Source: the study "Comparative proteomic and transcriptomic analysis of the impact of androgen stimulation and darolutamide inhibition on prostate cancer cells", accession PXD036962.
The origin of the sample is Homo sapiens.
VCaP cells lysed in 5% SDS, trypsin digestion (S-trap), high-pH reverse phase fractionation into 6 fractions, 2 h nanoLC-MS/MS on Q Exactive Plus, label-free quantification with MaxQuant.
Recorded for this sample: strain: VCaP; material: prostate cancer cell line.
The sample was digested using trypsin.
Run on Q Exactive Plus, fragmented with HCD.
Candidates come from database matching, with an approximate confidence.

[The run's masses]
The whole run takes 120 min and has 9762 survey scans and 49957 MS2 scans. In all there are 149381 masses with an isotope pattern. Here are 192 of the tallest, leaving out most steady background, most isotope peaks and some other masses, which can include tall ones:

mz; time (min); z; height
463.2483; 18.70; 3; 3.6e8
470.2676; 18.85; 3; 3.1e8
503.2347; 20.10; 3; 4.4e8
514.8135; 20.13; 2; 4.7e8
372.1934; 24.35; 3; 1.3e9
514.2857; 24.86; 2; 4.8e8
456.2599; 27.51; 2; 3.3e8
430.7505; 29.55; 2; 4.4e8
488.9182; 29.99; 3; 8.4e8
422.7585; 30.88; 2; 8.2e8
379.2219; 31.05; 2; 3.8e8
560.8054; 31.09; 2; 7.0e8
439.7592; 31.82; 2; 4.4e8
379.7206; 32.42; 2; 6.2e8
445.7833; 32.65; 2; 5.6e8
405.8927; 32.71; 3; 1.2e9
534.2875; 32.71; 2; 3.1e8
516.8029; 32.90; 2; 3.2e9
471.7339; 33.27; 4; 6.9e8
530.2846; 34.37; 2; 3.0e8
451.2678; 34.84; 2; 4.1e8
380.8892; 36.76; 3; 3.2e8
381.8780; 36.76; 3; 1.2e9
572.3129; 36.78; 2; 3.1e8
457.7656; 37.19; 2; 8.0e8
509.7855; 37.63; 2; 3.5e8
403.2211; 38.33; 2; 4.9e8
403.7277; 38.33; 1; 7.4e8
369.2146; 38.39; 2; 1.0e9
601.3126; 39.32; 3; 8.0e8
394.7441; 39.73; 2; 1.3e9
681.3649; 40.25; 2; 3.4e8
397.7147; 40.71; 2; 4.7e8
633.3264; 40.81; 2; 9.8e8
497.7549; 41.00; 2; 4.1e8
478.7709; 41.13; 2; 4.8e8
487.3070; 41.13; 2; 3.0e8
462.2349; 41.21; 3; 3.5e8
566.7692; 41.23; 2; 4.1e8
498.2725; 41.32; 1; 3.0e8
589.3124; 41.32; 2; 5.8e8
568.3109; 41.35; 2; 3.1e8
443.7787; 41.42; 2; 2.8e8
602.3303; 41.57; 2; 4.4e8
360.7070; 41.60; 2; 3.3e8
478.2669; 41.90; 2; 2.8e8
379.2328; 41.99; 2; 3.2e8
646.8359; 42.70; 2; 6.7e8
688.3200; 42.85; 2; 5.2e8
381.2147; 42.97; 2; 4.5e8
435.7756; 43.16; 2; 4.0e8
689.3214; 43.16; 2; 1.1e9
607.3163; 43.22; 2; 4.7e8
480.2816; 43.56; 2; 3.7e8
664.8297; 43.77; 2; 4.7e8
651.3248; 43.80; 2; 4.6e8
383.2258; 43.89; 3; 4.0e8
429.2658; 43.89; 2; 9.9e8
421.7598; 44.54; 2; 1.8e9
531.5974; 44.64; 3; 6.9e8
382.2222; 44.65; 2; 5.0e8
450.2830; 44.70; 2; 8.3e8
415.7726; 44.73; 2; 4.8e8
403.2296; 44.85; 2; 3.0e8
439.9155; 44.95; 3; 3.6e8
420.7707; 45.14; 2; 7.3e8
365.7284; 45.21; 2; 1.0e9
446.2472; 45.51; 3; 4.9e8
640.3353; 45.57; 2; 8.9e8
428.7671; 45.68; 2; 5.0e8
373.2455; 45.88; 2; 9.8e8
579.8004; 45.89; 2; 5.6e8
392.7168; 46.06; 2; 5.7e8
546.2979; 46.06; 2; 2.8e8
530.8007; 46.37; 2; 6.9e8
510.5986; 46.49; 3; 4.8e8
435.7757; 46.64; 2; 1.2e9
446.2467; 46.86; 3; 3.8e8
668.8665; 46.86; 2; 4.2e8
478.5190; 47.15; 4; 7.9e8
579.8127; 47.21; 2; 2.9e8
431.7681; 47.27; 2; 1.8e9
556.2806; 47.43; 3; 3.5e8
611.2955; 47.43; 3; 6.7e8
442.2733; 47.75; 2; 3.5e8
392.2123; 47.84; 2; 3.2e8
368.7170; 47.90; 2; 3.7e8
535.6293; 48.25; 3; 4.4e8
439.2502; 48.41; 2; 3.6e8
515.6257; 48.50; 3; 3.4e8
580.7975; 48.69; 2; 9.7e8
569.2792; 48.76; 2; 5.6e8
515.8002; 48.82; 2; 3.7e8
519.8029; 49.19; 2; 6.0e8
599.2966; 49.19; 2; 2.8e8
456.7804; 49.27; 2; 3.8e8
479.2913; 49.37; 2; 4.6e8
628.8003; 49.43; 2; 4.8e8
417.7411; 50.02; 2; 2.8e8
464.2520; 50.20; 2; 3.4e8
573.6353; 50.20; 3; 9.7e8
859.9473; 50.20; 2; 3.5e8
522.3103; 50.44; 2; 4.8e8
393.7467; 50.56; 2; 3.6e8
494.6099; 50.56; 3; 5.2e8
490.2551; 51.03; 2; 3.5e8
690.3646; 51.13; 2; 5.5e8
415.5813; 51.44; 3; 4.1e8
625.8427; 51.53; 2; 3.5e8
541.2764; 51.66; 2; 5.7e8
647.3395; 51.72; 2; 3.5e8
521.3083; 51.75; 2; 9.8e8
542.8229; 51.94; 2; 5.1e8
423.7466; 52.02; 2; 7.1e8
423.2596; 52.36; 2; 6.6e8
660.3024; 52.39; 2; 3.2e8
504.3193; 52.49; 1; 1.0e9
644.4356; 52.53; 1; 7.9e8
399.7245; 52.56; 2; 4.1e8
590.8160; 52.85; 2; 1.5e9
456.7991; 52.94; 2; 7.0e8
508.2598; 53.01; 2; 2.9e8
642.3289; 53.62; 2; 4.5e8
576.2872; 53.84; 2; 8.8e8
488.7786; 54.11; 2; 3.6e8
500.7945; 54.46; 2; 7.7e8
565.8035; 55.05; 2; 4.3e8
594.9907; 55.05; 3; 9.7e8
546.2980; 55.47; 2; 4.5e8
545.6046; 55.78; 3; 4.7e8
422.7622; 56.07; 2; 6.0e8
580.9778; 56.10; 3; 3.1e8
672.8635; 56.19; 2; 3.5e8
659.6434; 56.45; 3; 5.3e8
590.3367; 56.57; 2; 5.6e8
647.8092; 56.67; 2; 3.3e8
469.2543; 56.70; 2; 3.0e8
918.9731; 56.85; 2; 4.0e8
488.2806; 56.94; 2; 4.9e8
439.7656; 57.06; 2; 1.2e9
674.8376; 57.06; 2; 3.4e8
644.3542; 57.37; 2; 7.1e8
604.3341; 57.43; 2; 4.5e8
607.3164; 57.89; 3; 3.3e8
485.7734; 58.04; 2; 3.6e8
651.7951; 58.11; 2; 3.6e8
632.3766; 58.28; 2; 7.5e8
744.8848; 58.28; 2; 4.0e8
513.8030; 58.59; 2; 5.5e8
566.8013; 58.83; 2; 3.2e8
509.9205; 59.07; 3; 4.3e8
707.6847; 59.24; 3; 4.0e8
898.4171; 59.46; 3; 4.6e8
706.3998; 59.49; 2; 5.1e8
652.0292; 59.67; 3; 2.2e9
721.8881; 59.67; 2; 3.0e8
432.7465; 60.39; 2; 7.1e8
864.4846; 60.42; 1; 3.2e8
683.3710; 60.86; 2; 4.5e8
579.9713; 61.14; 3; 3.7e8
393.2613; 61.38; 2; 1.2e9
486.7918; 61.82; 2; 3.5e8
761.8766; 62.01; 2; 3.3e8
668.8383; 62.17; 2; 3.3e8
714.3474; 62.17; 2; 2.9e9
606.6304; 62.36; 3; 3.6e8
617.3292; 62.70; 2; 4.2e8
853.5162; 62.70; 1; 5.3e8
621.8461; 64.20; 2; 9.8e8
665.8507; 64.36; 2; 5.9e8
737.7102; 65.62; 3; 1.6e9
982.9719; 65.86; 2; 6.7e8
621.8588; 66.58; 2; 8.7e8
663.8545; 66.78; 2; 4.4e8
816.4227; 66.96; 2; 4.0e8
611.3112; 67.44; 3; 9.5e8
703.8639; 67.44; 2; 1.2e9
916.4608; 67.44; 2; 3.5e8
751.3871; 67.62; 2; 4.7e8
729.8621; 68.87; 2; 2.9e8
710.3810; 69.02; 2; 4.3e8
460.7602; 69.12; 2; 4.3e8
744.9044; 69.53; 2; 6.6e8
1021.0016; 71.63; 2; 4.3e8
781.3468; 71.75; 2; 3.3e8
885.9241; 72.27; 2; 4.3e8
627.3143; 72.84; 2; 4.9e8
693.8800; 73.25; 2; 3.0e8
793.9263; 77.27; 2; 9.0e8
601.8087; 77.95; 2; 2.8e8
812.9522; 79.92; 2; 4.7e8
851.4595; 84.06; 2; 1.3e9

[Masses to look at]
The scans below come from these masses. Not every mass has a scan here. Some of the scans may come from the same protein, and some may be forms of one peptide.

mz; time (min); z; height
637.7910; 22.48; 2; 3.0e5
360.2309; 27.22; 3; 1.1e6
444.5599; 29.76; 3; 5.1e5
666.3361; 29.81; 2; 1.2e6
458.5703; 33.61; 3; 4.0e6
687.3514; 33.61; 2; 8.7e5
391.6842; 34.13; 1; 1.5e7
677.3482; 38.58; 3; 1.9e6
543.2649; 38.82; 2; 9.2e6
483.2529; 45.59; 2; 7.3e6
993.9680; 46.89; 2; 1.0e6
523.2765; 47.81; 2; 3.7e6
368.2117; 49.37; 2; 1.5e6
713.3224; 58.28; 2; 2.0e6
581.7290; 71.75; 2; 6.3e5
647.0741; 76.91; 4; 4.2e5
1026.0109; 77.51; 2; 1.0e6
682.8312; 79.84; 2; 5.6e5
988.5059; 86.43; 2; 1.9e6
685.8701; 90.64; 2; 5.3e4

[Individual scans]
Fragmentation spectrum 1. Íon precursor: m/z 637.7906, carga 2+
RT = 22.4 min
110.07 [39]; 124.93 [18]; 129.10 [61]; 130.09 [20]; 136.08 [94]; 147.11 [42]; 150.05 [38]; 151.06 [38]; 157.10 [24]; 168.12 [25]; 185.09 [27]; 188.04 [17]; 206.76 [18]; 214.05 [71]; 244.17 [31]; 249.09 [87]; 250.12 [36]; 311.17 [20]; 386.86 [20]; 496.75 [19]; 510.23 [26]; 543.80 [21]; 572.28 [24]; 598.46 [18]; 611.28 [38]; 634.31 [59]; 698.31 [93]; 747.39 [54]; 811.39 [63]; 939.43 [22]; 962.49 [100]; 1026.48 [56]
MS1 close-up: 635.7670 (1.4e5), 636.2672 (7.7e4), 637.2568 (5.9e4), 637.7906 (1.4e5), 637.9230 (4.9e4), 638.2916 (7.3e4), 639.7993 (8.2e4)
Suggested sequence: TM(ox)SQLSTTM(ox)SR (very strong)
Protein: Polycystin-2 (PKD2, Q13563)
Peak assignments: b2-64 = 185.09 | b2 = 249.09 | y4 = 510.23 | y5 = 611.28 | y6-64 = 634.31 | y6 = 698.31 | y7-64 = 747.39 | y7 = 811.39 | y9 = 1026.48

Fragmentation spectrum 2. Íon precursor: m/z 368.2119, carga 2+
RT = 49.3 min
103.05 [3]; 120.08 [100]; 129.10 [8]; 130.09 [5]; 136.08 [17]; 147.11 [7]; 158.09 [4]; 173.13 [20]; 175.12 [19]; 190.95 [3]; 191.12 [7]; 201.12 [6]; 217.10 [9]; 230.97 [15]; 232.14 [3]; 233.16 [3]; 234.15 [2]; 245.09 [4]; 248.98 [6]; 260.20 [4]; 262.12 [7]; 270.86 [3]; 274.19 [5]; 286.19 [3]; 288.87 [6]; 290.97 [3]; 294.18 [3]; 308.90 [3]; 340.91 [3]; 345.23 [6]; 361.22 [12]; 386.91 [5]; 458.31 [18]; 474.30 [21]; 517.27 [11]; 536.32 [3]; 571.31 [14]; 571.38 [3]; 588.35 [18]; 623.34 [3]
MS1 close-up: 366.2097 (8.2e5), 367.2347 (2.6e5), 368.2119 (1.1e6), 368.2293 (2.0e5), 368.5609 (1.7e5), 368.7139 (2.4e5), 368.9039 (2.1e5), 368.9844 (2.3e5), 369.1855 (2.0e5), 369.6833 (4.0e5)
Suggested sequence: FGGISVR (strong)
Protein: Nucleoside diphosphate-linked moiety X motif 6 (NUDT6, P53370)
Peak assignments: Imm-F = 120.08 | y1-17 = 158.09 | int IS-28 = 173.13 | y1 = 175.12 | int IS = 201.12 | b3 = 262.12 | y2 = 274.19 | y3 = 361.22 | y4 = 474.30 | y6-17 = 571.31 | y6 = 588.35

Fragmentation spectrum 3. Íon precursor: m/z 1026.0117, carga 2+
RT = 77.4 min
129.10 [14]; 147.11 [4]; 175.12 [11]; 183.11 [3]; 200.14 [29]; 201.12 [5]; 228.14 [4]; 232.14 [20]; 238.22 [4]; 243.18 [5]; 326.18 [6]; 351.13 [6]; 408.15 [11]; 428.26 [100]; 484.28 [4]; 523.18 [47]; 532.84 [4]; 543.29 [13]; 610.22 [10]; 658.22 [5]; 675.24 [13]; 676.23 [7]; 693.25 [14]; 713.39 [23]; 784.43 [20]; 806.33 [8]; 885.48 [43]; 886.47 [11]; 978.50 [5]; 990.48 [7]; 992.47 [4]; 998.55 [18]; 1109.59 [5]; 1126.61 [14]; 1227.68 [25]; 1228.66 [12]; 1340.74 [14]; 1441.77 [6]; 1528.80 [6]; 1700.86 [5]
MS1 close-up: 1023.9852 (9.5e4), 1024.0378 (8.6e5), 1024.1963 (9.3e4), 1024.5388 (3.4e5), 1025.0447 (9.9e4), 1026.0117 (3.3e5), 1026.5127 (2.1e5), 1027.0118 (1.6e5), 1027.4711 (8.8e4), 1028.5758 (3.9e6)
Suggested sequence: KAC(triox)GDSTLTQITAGLDPVGR (strong)
Protein: Guanine nucleotide-binding protein G(I)/G(S)/G(T) subunit beta-2 (GNB2, P62879)
Peak assignments: y1 = 175.12 | b2-17 = 183.11 | b2 = 200.14 | y2 = 232.14 | b3 = 351.13 | b4 = 408.15 | y4 = 428.26 | b5 = 523.18 | y5 = 543.29 | b6 = 610.22 | b7-18 = 693.25 | y7 = 713.39 | y8 = 784.43 | b8-18 = 806.33 | y9 = 885.48 | y10 = 998.55 | y11-17 = 1109.59 | y12 = 1227.68 | y13 = 1340.74

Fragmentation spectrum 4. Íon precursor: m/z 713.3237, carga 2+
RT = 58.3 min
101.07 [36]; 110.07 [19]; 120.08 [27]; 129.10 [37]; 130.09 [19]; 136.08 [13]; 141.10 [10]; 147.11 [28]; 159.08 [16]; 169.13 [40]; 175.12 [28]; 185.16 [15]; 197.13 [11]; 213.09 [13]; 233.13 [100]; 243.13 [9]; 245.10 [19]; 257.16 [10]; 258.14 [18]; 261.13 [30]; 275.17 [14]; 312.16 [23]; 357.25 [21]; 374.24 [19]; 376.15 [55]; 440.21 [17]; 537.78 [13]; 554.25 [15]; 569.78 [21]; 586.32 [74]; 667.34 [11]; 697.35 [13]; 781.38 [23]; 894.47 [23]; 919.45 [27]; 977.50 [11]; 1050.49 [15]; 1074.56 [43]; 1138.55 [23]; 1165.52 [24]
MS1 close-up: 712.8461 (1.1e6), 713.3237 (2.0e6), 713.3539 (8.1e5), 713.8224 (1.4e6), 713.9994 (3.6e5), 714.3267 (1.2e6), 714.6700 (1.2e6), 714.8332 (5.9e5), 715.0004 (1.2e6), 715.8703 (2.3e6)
Suggested sequence: M(ox)IDMGFEPDVQK (very strong)
Protein: Probable ATP-dependent RNA helicase DDX23 (DDX23, Q9BUQ8)
Peak assignments: Imm-Q = 101.07 | Imm-F = 120.08 | y1-18 = 129.10 | y1-17 = 130.09 | y1 = 147.11 | b2-64 = 197.13 | int PD = 213.09 | a2 = 233.13 | y2-18 = 257.16 | y2-17 = 258.14 | b2 = 261.13 | y2 = 275.17 | b3-64 = 312.16 | y3 = 374.24 | b3 = 376.15 | int PDVQ = 440.21 | y5 = 586.32 | y6-18 = 697.35 | y8 = 919.45 | y9 = 1050.49 | y10 = 1165.52
Looks chimeric with: TGQPM(ox)INLYTDR [z=2] - b2 = 159.08 | y1 = 175.12 | y4 = 554.25 | y5 = 667.34 | y6 = 781.38 | y7 = 894.47 | y9 = 1138.55

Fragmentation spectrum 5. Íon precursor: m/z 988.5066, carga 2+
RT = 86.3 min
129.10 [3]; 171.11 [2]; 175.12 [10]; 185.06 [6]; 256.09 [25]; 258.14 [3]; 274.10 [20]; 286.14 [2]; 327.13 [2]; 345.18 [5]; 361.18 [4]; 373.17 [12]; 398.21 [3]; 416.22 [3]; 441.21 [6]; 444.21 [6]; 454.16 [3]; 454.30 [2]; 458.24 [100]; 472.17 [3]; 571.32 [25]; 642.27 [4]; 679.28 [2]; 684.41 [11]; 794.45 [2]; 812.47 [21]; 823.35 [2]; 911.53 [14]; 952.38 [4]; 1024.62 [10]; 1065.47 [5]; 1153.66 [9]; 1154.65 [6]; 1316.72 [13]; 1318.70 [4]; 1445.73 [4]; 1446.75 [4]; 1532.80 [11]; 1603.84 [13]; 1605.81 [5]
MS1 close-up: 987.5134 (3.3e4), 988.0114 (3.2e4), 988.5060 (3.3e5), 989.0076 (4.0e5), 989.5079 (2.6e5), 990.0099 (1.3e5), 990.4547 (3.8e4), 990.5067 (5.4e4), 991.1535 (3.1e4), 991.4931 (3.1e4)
Suggested sequence: DSAVASEYELVQLLPGER (very strong)
Protein: Ral guanine nucleotide dissociation stimulator-like 2 (RGL2, O15211)
Peak assignments: int AV = 171.11 | y1 = 175.12 | b2-18 = 185.06 | b3-18 = 256.09 | int SAV = 258.14 | b3 = 274.10 | a4 = 345.18 | y3 = 361.18 | b4 = 373.17 | a5 = 416.22 | y4-17 = 441.21 | b5 = 444.21 | int LVQL = 454.30 | y4 = 458.24 | y5 = 571.32 | b7-18 = 642.27 | y6 = 684.41 | y7-18 = 794.45 | y7 = 812.47 | b8 = 823.35 | y8 = 911.53 | y9 = 1024.62 | b10 = 1065.47 | y10 = 1153.66 | y11 = 1316.72 | y13 = 1532.80 | y14 = 1603.84

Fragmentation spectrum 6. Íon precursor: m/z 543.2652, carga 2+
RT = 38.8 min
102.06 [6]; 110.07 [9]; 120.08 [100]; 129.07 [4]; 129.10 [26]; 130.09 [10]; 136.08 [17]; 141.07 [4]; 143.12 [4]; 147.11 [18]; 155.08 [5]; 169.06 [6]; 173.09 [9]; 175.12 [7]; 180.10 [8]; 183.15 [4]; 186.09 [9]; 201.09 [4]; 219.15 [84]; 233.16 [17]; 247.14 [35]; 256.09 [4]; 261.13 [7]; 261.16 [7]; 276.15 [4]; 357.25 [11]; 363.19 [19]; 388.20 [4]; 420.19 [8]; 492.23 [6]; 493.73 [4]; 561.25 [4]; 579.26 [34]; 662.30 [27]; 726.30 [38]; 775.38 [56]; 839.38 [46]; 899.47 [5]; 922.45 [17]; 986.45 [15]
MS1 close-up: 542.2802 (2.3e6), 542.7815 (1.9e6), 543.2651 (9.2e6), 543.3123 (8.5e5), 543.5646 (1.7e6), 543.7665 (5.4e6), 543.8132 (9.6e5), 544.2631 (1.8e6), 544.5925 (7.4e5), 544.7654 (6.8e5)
Suggested sequence: VFLM(ox)SESEK (very strong)
Protein: Probable ATP-dependent RNA helicase DDX23 (DDX23, Q9BUQ8)
Peak assignments: Imm-E = 102.06 | Imm-F = 120.08 | y1-18 = 129.10 | y1-17 = 130.09 | y1 = 147.11 | a2 = 219.15 | int FL-28 = 233.16 | b2 = 247.14 | int LM(ox) = 261.13 | int FL = 261.16 | y2 = 276.15 | y3 = 363.19 | y7-64^2+ = 388.20 | y7^2+ = 420.19 | y4 = 492.23 | y8^2+ = 493.73 | y5-18 = 561.25 | y5 = 579.26 | y6-64 = 662.30 | y6 = 726.30 | y7-64 = 775.38 | y7 = 839.38 | y8-64 = 922.45 | y8 = 986.45

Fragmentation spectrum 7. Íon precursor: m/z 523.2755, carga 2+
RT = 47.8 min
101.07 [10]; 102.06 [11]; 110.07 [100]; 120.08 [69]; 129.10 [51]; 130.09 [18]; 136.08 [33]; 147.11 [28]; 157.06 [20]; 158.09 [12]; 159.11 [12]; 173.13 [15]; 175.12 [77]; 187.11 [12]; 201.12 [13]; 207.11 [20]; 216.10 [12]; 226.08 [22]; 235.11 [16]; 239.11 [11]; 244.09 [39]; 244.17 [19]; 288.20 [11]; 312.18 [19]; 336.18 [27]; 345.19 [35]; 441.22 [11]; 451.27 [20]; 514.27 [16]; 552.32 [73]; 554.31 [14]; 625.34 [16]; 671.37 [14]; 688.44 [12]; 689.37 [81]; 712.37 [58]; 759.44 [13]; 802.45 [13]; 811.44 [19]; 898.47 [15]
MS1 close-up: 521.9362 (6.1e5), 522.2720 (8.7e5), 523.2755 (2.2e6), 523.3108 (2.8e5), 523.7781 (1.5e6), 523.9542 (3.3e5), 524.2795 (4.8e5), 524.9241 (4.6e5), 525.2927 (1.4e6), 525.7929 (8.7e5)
Suggested sequence: FSVSALEHR (very strong)
Protein: Centrosomal protein of 104 kDa (CEP104, O60308)
Peak assignments: Imm-E = 102.06 | Imm-H = 110.07 | Imm-F = 120.08 | y1-17 = 158.09 | int SV-28 = 159.11 | y1 = 175.12 | int SV = 187.11 | a2 = 207.11 | b2 = 235.11 | y2 = 312.18 | y3 = 441.22 | precursor-18^2+ = 514.27 | y4 = 554.31 | y5 = 625.34 | y6 = 712.37 | y7 = 811.44 | y8 = 898.47

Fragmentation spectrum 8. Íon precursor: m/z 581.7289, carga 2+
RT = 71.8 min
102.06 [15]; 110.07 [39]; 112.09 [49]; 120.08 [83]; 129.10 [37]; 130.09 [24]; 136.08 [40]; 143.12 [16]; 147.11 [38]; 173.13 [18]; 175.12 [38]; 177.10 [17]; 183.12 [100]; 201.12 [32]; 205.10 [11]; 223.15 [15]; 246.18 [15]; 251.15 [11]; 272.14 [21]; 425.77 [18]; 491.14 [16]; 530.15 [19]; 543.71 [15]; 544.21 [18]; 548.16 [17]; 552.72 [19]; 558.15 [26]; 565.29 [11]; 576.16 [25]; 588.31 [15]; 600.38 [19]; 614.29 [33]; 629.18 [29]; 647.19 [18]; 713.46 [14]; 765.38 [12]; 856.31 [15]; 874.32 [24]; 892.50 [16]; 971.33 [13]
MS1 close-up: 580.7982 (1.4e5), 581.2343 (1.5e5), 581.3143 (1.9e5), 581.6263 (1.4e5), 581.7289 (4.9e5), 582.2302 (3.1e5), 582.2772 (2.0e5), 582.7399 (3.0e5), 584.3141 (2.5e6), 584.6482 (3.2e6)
Suggested sequence: none found

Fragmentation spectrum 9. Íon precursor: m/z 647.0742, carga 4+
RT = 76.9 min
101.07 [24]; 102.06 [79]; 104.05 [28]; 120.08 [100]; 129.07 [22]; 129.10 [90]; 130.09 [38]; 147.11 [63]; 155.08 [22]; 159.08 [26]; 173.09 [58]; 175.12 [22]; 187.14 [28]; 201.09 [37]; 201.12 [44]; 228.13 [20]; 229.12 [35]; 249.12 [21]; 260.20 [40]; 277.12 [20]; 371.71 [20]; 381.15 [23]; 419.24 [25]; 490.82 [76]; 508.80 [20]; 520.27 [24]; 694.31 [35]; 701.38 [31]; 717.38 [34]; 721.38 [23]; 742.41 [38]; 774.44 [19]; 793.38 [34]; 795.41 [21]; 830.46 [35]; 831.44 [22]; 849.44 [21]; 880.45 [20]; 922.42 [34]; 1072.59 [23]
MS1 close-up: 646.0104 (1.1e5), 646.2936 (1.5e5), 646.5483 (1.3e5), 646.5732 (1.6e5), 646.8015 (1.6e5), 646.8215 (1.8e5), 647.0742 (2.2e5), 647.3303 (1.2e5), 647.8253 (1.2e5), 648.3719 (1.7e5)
Suggested sequence: AEDQHLVEMEDTLNKLQEAEIK with an M+2 precursor (strong)
Protein: CAP-Gly domain-containing linker protein 1 (CLIP1, P30622)
Peak assignments: Imm-Q = 101.07 | Imm-E = 102.06 | Imm-M = 104.05 | y1-18 = 129.10 | y1-17 = 130.09 | y1 = 147.11 | a2 = 173.09 | b2 = 201.09 | y2 = 260.20 | int DQH = 381.15 | b6 = 694.31 | y12^2+ = 701.38 | y6 = 717.38 | b7 = 793.38 | y7 = 830.46 | b8 = 922.42 | y9 = 1072.59

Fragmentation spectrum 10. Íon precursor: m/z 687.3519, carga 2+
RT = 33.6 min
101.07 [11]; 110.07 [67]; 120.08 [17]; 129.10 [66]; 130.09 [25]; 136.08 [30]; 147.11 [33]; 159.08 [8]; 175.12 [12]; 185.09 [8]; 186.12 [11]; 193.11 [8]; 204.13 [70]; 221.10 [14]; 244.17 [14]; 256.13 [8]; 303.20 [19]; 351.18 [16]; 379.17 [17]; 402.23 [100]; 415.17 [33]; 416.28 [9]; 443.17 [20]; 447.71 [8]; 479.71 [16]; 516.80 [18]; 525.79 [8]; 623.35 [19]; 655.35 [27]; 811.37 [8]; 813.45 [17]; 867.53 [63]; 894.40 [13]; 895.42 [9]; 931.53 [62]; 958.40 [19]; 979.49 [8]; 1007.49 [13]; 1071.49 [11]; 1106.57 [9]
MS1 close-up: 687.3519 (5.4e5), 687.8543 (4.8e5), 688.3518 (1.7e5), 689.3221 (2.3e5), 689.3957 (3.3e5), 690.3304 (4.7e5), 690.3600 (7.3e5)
Suggested sequence: ASM(ox)HPVTAM(ox)LVGK (very strong)
Protein: Leukotriene A-4 hydrolase (LTA4H, P09960)
Peak assignments: Imm-H = 110.07 | y1-18 = 129.10 | y1-17 = 130.09 | y1 = 147.11 | b2 = 159.08 | y2-18 = 186.12 | y2 = 204.13 | y3 = 303.20 | b4-64 = 379.17 | a4 = 415.17 | y4 = 416.28 | b4 = 443.17 | b9^2+ = 479.71 | y10-18^2+ = 525.79 | precursor-64^2+ = 655.35 | b8 = 811.37 | y9-64 = 867.53 | y9 = 931.53 | b9 = 958.40 | b10 = 1071.49 | b11-64 = 1106.57

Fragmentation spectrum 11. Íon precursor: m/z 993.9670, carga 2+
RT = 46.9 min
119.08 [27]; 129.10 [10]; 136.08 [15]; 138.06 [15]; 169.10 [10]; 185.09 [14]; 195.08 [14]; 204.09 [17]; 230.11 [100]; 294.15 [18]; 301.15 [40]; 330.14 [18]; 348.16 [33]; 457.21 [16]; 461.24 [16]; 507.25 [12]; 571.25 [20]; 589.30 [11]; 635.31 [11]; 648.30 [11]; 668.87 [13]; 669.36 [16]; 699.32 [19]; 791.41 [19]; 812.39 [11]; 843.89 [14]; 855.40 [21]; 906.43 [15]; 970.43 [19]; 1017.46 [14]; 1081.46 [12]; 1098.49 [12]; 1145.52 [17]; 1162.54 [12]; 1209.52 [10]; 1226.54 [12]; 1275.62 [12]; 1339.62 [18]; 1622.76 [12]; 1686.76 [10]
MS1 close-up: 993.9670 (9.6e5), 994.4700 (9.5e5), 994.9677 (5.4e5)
Suggested sequence: TQAPSYLQQN(deam)GVQNYM(ox)K (very strong)
Protein: Cullin-5 (CUL5, Q93034)
Peak assignments: y1-18 = 129.10 | Imm-Y = 136.08 | int AP = 169.10 | int PS = 185.09 | b2 = 230.11 | y2 = 294.15 | b3 = 301.15 | int PSY-18 = 330.14 | int PSY = 348.16 | y3 = 457.21 | int PSYL = 461.24 | y4-64 = 507.25 | y4 = 571.25 | int PSYLQ = 589.30 | y5-64 = 635.31 | b6 = 648.30 | y5 = 699.32 | y7-64 = 791.41 | y14^2+ = 843.89 | y7 = 855.40 | y8-64 = 906.43 | y8 = 970.43 | y9-17 = 1081.46 | y9 = 1098.49 | y10-64 = 1162.54 | y10-17 = 1209.52 | y10 = 1226.54 | y11 = 1339.62 | y14 = 1686.76

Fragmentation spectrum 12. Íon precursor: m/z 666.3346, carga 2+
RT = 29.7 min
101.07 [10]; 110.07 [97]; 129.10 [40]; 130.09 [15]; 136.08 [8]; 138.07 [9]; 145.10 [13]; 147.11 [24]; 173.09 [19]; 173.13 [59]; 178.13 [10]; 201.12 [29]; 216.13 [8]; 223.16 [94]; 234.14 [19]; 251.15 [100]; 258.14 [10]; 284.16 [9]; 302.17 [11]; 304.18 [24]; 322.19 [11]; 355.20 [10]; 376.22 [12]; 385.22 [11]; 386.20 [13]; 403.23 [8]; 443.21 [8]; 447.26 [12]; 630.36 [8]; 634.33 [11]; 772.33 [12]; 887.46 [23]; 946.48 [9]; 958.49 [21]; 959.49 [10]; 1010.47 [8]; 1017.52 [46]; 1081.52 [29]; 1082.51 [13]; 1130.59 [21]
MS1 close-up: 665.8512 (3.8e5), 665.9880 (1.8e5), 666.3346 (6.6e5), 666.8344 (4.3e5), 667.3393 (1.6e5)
Suggested sequence: HLATSDM(ox)LAAASK (very strong)
Protein: Endoplasmic reticulum metallopeptidase 1 (ERMP1, Q7Z2K6)
Peak assignments: Imm-H = 110.07 | y1-18 = 129.10 | y1-17 = 130.09 | int AT-28 = 145.10 | y1 = 147.11 | int AT = 173.09 | y2-18 = 216.13 | a2 = 223.16 | y2 = 234.14 | b2 = 251.15 | b3-18 = 304.18 | b3 = 322.19 | y4 = 376.22 | b8^2+ = 443.21 | y5 = 447.26 | precursor-64^2+ = 634.33 | b7 = 772.33 | y10-64 = 946.48 | y10 = 1010.47 | y11-64 = 1017.52 | y11 = 1081.52
Looks chimeric with: TVTAAGAENIQQK [z=2] - b2 = 201.12 | b3 = 302.17 | y3 = 403.23 | y5 = 630.36 | y8 = 887.46 | y9 = 958.49 | y11 = 1130.59

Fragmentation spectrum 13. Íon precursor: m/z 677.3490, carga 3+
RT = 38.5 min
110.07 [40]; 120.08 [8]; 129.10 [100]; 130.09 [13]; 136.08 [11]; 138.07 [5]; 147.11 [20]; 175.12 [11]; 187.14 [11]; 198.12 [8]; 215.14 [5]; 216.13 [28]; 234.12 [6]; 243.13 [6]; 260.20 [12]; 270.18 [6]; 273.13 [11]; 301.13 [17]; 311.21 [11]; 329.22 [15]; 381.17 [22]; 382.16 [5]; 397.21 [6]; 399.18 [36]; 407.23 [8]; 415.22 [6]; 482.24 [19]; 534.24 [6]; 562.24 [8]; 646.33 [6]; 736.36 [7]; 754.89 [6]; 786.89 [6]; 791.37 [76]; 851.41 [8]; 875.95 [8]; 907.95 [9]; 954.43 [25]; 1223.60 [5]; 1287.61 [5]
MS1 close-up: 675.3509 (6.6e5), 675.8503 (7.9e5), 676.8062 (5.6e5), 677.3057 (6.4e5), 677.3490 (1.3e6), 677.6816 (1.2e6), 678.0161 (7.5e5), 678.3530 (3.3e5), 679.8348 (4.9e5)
Suggested sequence: SKLETAIASHQQAM(ox)EELK (strong)
Protein: CAP-Gly domain-containing linker protein 1 (CLIP1, P30622)
Peak assignments: Imm-H = 110.07 | y1-18 = 129.10 | y1-17 = 130.09 | y1 = 147.11 | b2-18 = 198.12 | b2 = 216.13 | y2 = 260.20 | b3-18 = 311.21 | b3 = 329.22 | int LETA = 415.22 | y6 = 736.36 | y14-64^2+ = 754.89 | y14^2+ = 786.89 | y15^2+ = 851.41 | y16-64^2+ = 875.95 | y16^2+ = 907.95 | y11-64 = 1223.60 | y11 = 1287.61

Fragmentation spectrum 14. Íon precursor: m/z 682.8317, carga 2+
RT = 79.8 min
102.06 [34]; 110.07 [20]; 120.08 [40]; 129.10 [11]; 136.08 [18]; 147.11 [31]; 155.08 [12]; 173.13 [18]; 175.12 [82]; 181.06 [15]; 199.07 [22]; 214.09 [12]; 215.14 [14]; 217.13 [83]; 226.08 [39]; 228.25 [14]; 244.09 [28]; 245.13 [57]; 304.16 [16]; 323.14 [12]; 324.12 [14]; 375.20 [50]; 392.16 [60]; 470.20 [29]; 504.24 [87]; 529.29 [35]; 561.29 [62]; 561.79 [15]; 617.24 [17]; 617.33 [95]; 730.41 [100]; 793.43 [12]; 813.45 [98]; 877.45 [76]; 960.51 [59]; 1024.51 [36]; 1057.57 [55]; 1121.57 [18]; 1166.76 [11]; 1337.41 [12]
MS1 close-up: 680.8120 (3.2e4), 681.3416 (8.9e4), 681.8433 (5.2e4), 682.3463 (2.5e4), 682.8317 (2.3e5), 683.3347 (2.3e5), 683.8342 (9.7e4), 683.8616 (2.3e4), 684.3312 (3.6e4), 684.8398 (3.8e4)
Suggested sequence: ENPFM(ox)LLEAER (very strong)
Protein: Taperin (TPRN, Q4KMQ1)
Peak assignments: a1 = 102.06 | Imm-F = 120.08 | y1 = 175.12 | int PF-28 = 217.13 | b2-18 = 226.08 | b2 = 244.09 | int PF = 245.13 | y2 = 304.16 | b3-18 = 323.14 | b3-17 = 324.12 | y3 = 375.20 | int PFM(ox) = 392.16 | b4-18 = 470.20 | y4 = 504.24 | y9-64^2+ = 529.29 | y9^2+ = 561.29 | b5-18 = 617.24 | y5 = 617.33 | y6 = 730.41 | y7-64 = 813.45 | y7 = 877.45 | y8-64 = 960.51 | y8 = 1024.51 | y9-64 = 1057.57 | y9 = 1121.57

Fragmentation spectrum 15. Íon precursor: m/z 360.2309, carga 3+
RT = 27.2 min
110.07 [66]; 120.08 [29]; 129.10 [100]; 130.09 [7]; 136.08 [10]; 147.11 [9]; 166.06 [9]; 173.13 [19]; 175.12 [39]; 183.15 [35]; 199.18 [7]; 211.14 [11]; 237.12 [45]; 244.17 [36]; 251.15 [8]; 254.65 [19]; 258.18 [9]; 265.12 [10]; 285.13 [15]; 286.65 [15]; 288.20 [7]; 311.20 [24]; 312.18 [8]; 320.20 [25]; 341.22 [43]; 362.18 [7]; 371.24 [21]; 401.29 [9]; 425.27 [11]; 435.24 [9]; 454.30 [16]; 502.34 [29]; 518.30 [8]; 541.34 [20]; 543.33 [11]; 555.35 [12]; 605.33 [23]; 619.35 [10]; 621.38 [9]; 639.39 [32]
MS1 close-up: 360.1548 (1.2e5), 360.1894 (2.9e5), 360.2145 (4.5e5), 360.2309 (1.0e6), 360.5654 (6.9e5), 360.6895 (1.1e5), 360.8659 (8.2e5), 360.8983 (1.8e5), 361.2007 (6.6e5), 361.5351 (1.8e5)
Suggested sequence: TKPIHTIIR (very strong)
Protein: MAX gene-associated protein (MGA, Q8IWI9)
Peak assignments: Imm-H = 110.07 | y1 = 175.12 | y2 = 288.20 | y5-18^2+ = 311.20 | y5^2+ = 320.20 | y3 = 401.29 | y7^2+ = 425.27 | y4 = 502.34 | y5-18 = 621.38 | y5 = 639.39

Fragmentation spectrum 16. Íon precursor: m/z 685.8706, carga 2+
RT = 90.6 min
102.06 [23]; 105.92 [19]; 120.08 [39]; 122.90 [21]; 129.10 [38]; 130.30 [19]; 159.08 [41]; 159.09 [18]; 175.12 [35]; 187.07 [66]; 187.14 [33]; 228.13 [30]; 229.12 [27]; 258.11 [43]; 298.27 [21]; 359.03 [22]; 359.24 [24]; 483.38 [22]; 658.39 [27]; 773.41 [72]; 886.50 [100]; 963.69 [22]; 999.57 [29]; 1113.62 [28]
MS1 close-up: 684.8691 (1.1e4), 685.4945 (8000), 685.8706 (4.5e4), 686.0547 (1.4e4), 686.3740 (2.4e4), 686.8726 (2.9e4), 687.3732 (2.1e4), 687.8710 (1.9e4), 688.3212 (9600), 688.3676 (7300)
Suggested sequence: DAANLLN(deam)DALAIR (very strong)
Protein: Kinesin light chain 1 (KLC1, Q07866)
Peak assignments: a2 = 159.08 | y1 = 175.12 | b2 = 187.07 | int NL = 228.13 | int LN(deam) = 229.12 | b3 = 258.11 | y3 = 359.24 | y6 = 658.39 | y7 = 773.41 | y8 = 886.50 | y9 = 999.57 | y10 = 1113.62

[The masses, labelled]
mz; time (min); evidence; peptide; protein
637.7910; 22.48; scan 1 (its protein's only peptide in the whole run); TM(ox)SQLSTTM(ox)SR; PKD2 (rests on one peptide)
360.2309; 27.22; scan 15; TKPIHTIIR; MGA
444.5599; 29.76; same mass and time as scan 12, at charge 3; HLATSDM(ox)LAAASK; ERMP1
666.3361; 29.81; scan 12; HLATSDM(ox)LAAASK; ERMP1
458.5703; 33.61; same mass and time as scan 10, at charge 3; ASM(ox)HPVTAM(ox)LVGK; LTA4H
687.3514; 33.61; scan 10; ASM(ox)HPVTAM(ox)LVGK; LTA4H
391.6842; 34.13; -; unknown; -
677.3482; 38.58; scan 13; SKLETAIASHQQAM(ox)EELK; CLIP1
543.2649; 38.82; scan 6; VFLM(ox)SESEK; DDX23
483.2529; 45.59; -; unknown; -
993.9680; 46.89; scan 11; TQAPSYLQQN(deam)GVQNYM(ox)K; CUL5
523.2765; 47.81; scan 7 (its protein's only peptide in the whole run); FSVSALEHR; CEP104 (rests on one peptide)
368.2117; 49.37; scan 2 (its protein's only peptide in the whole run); FGGISVR; NUDT6 (rests on one peptide)
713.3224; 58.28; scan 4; M(ox)IDMGFEPDVQK; DDX23
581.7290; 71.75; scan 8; unknown; -
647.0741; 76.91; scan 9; AEDQHLVEMEDTLNKLQEAEIK with an M+2 precursor; CLIP1
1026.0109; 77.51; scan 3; KAC(triox)GDSTLTQITAGLDPVGR; GNB2
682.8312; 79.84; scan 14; ENPFM(ox)LLEAER; TPRN
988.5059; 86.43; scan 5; DSAVASEYELVQLLPGER; RGL2
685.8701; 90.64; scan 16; DAANLLN(deam)DALAIR; KLC1

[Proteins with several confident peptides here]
- Scans 4 and 6: 2 peptides of Probable ATP-dependent RNA helicase DDX23 (DDX23, Q9BUQ8). These scans cover residues 554-565 and 643-651 of its 820 residues.
- Scans 9 and 13: 2 peptides of CAP-Gly domain-containing linker protein 1 (CLIP1, P30622). These scans cover residues 625-642 and 720-741 of its 1438 residues.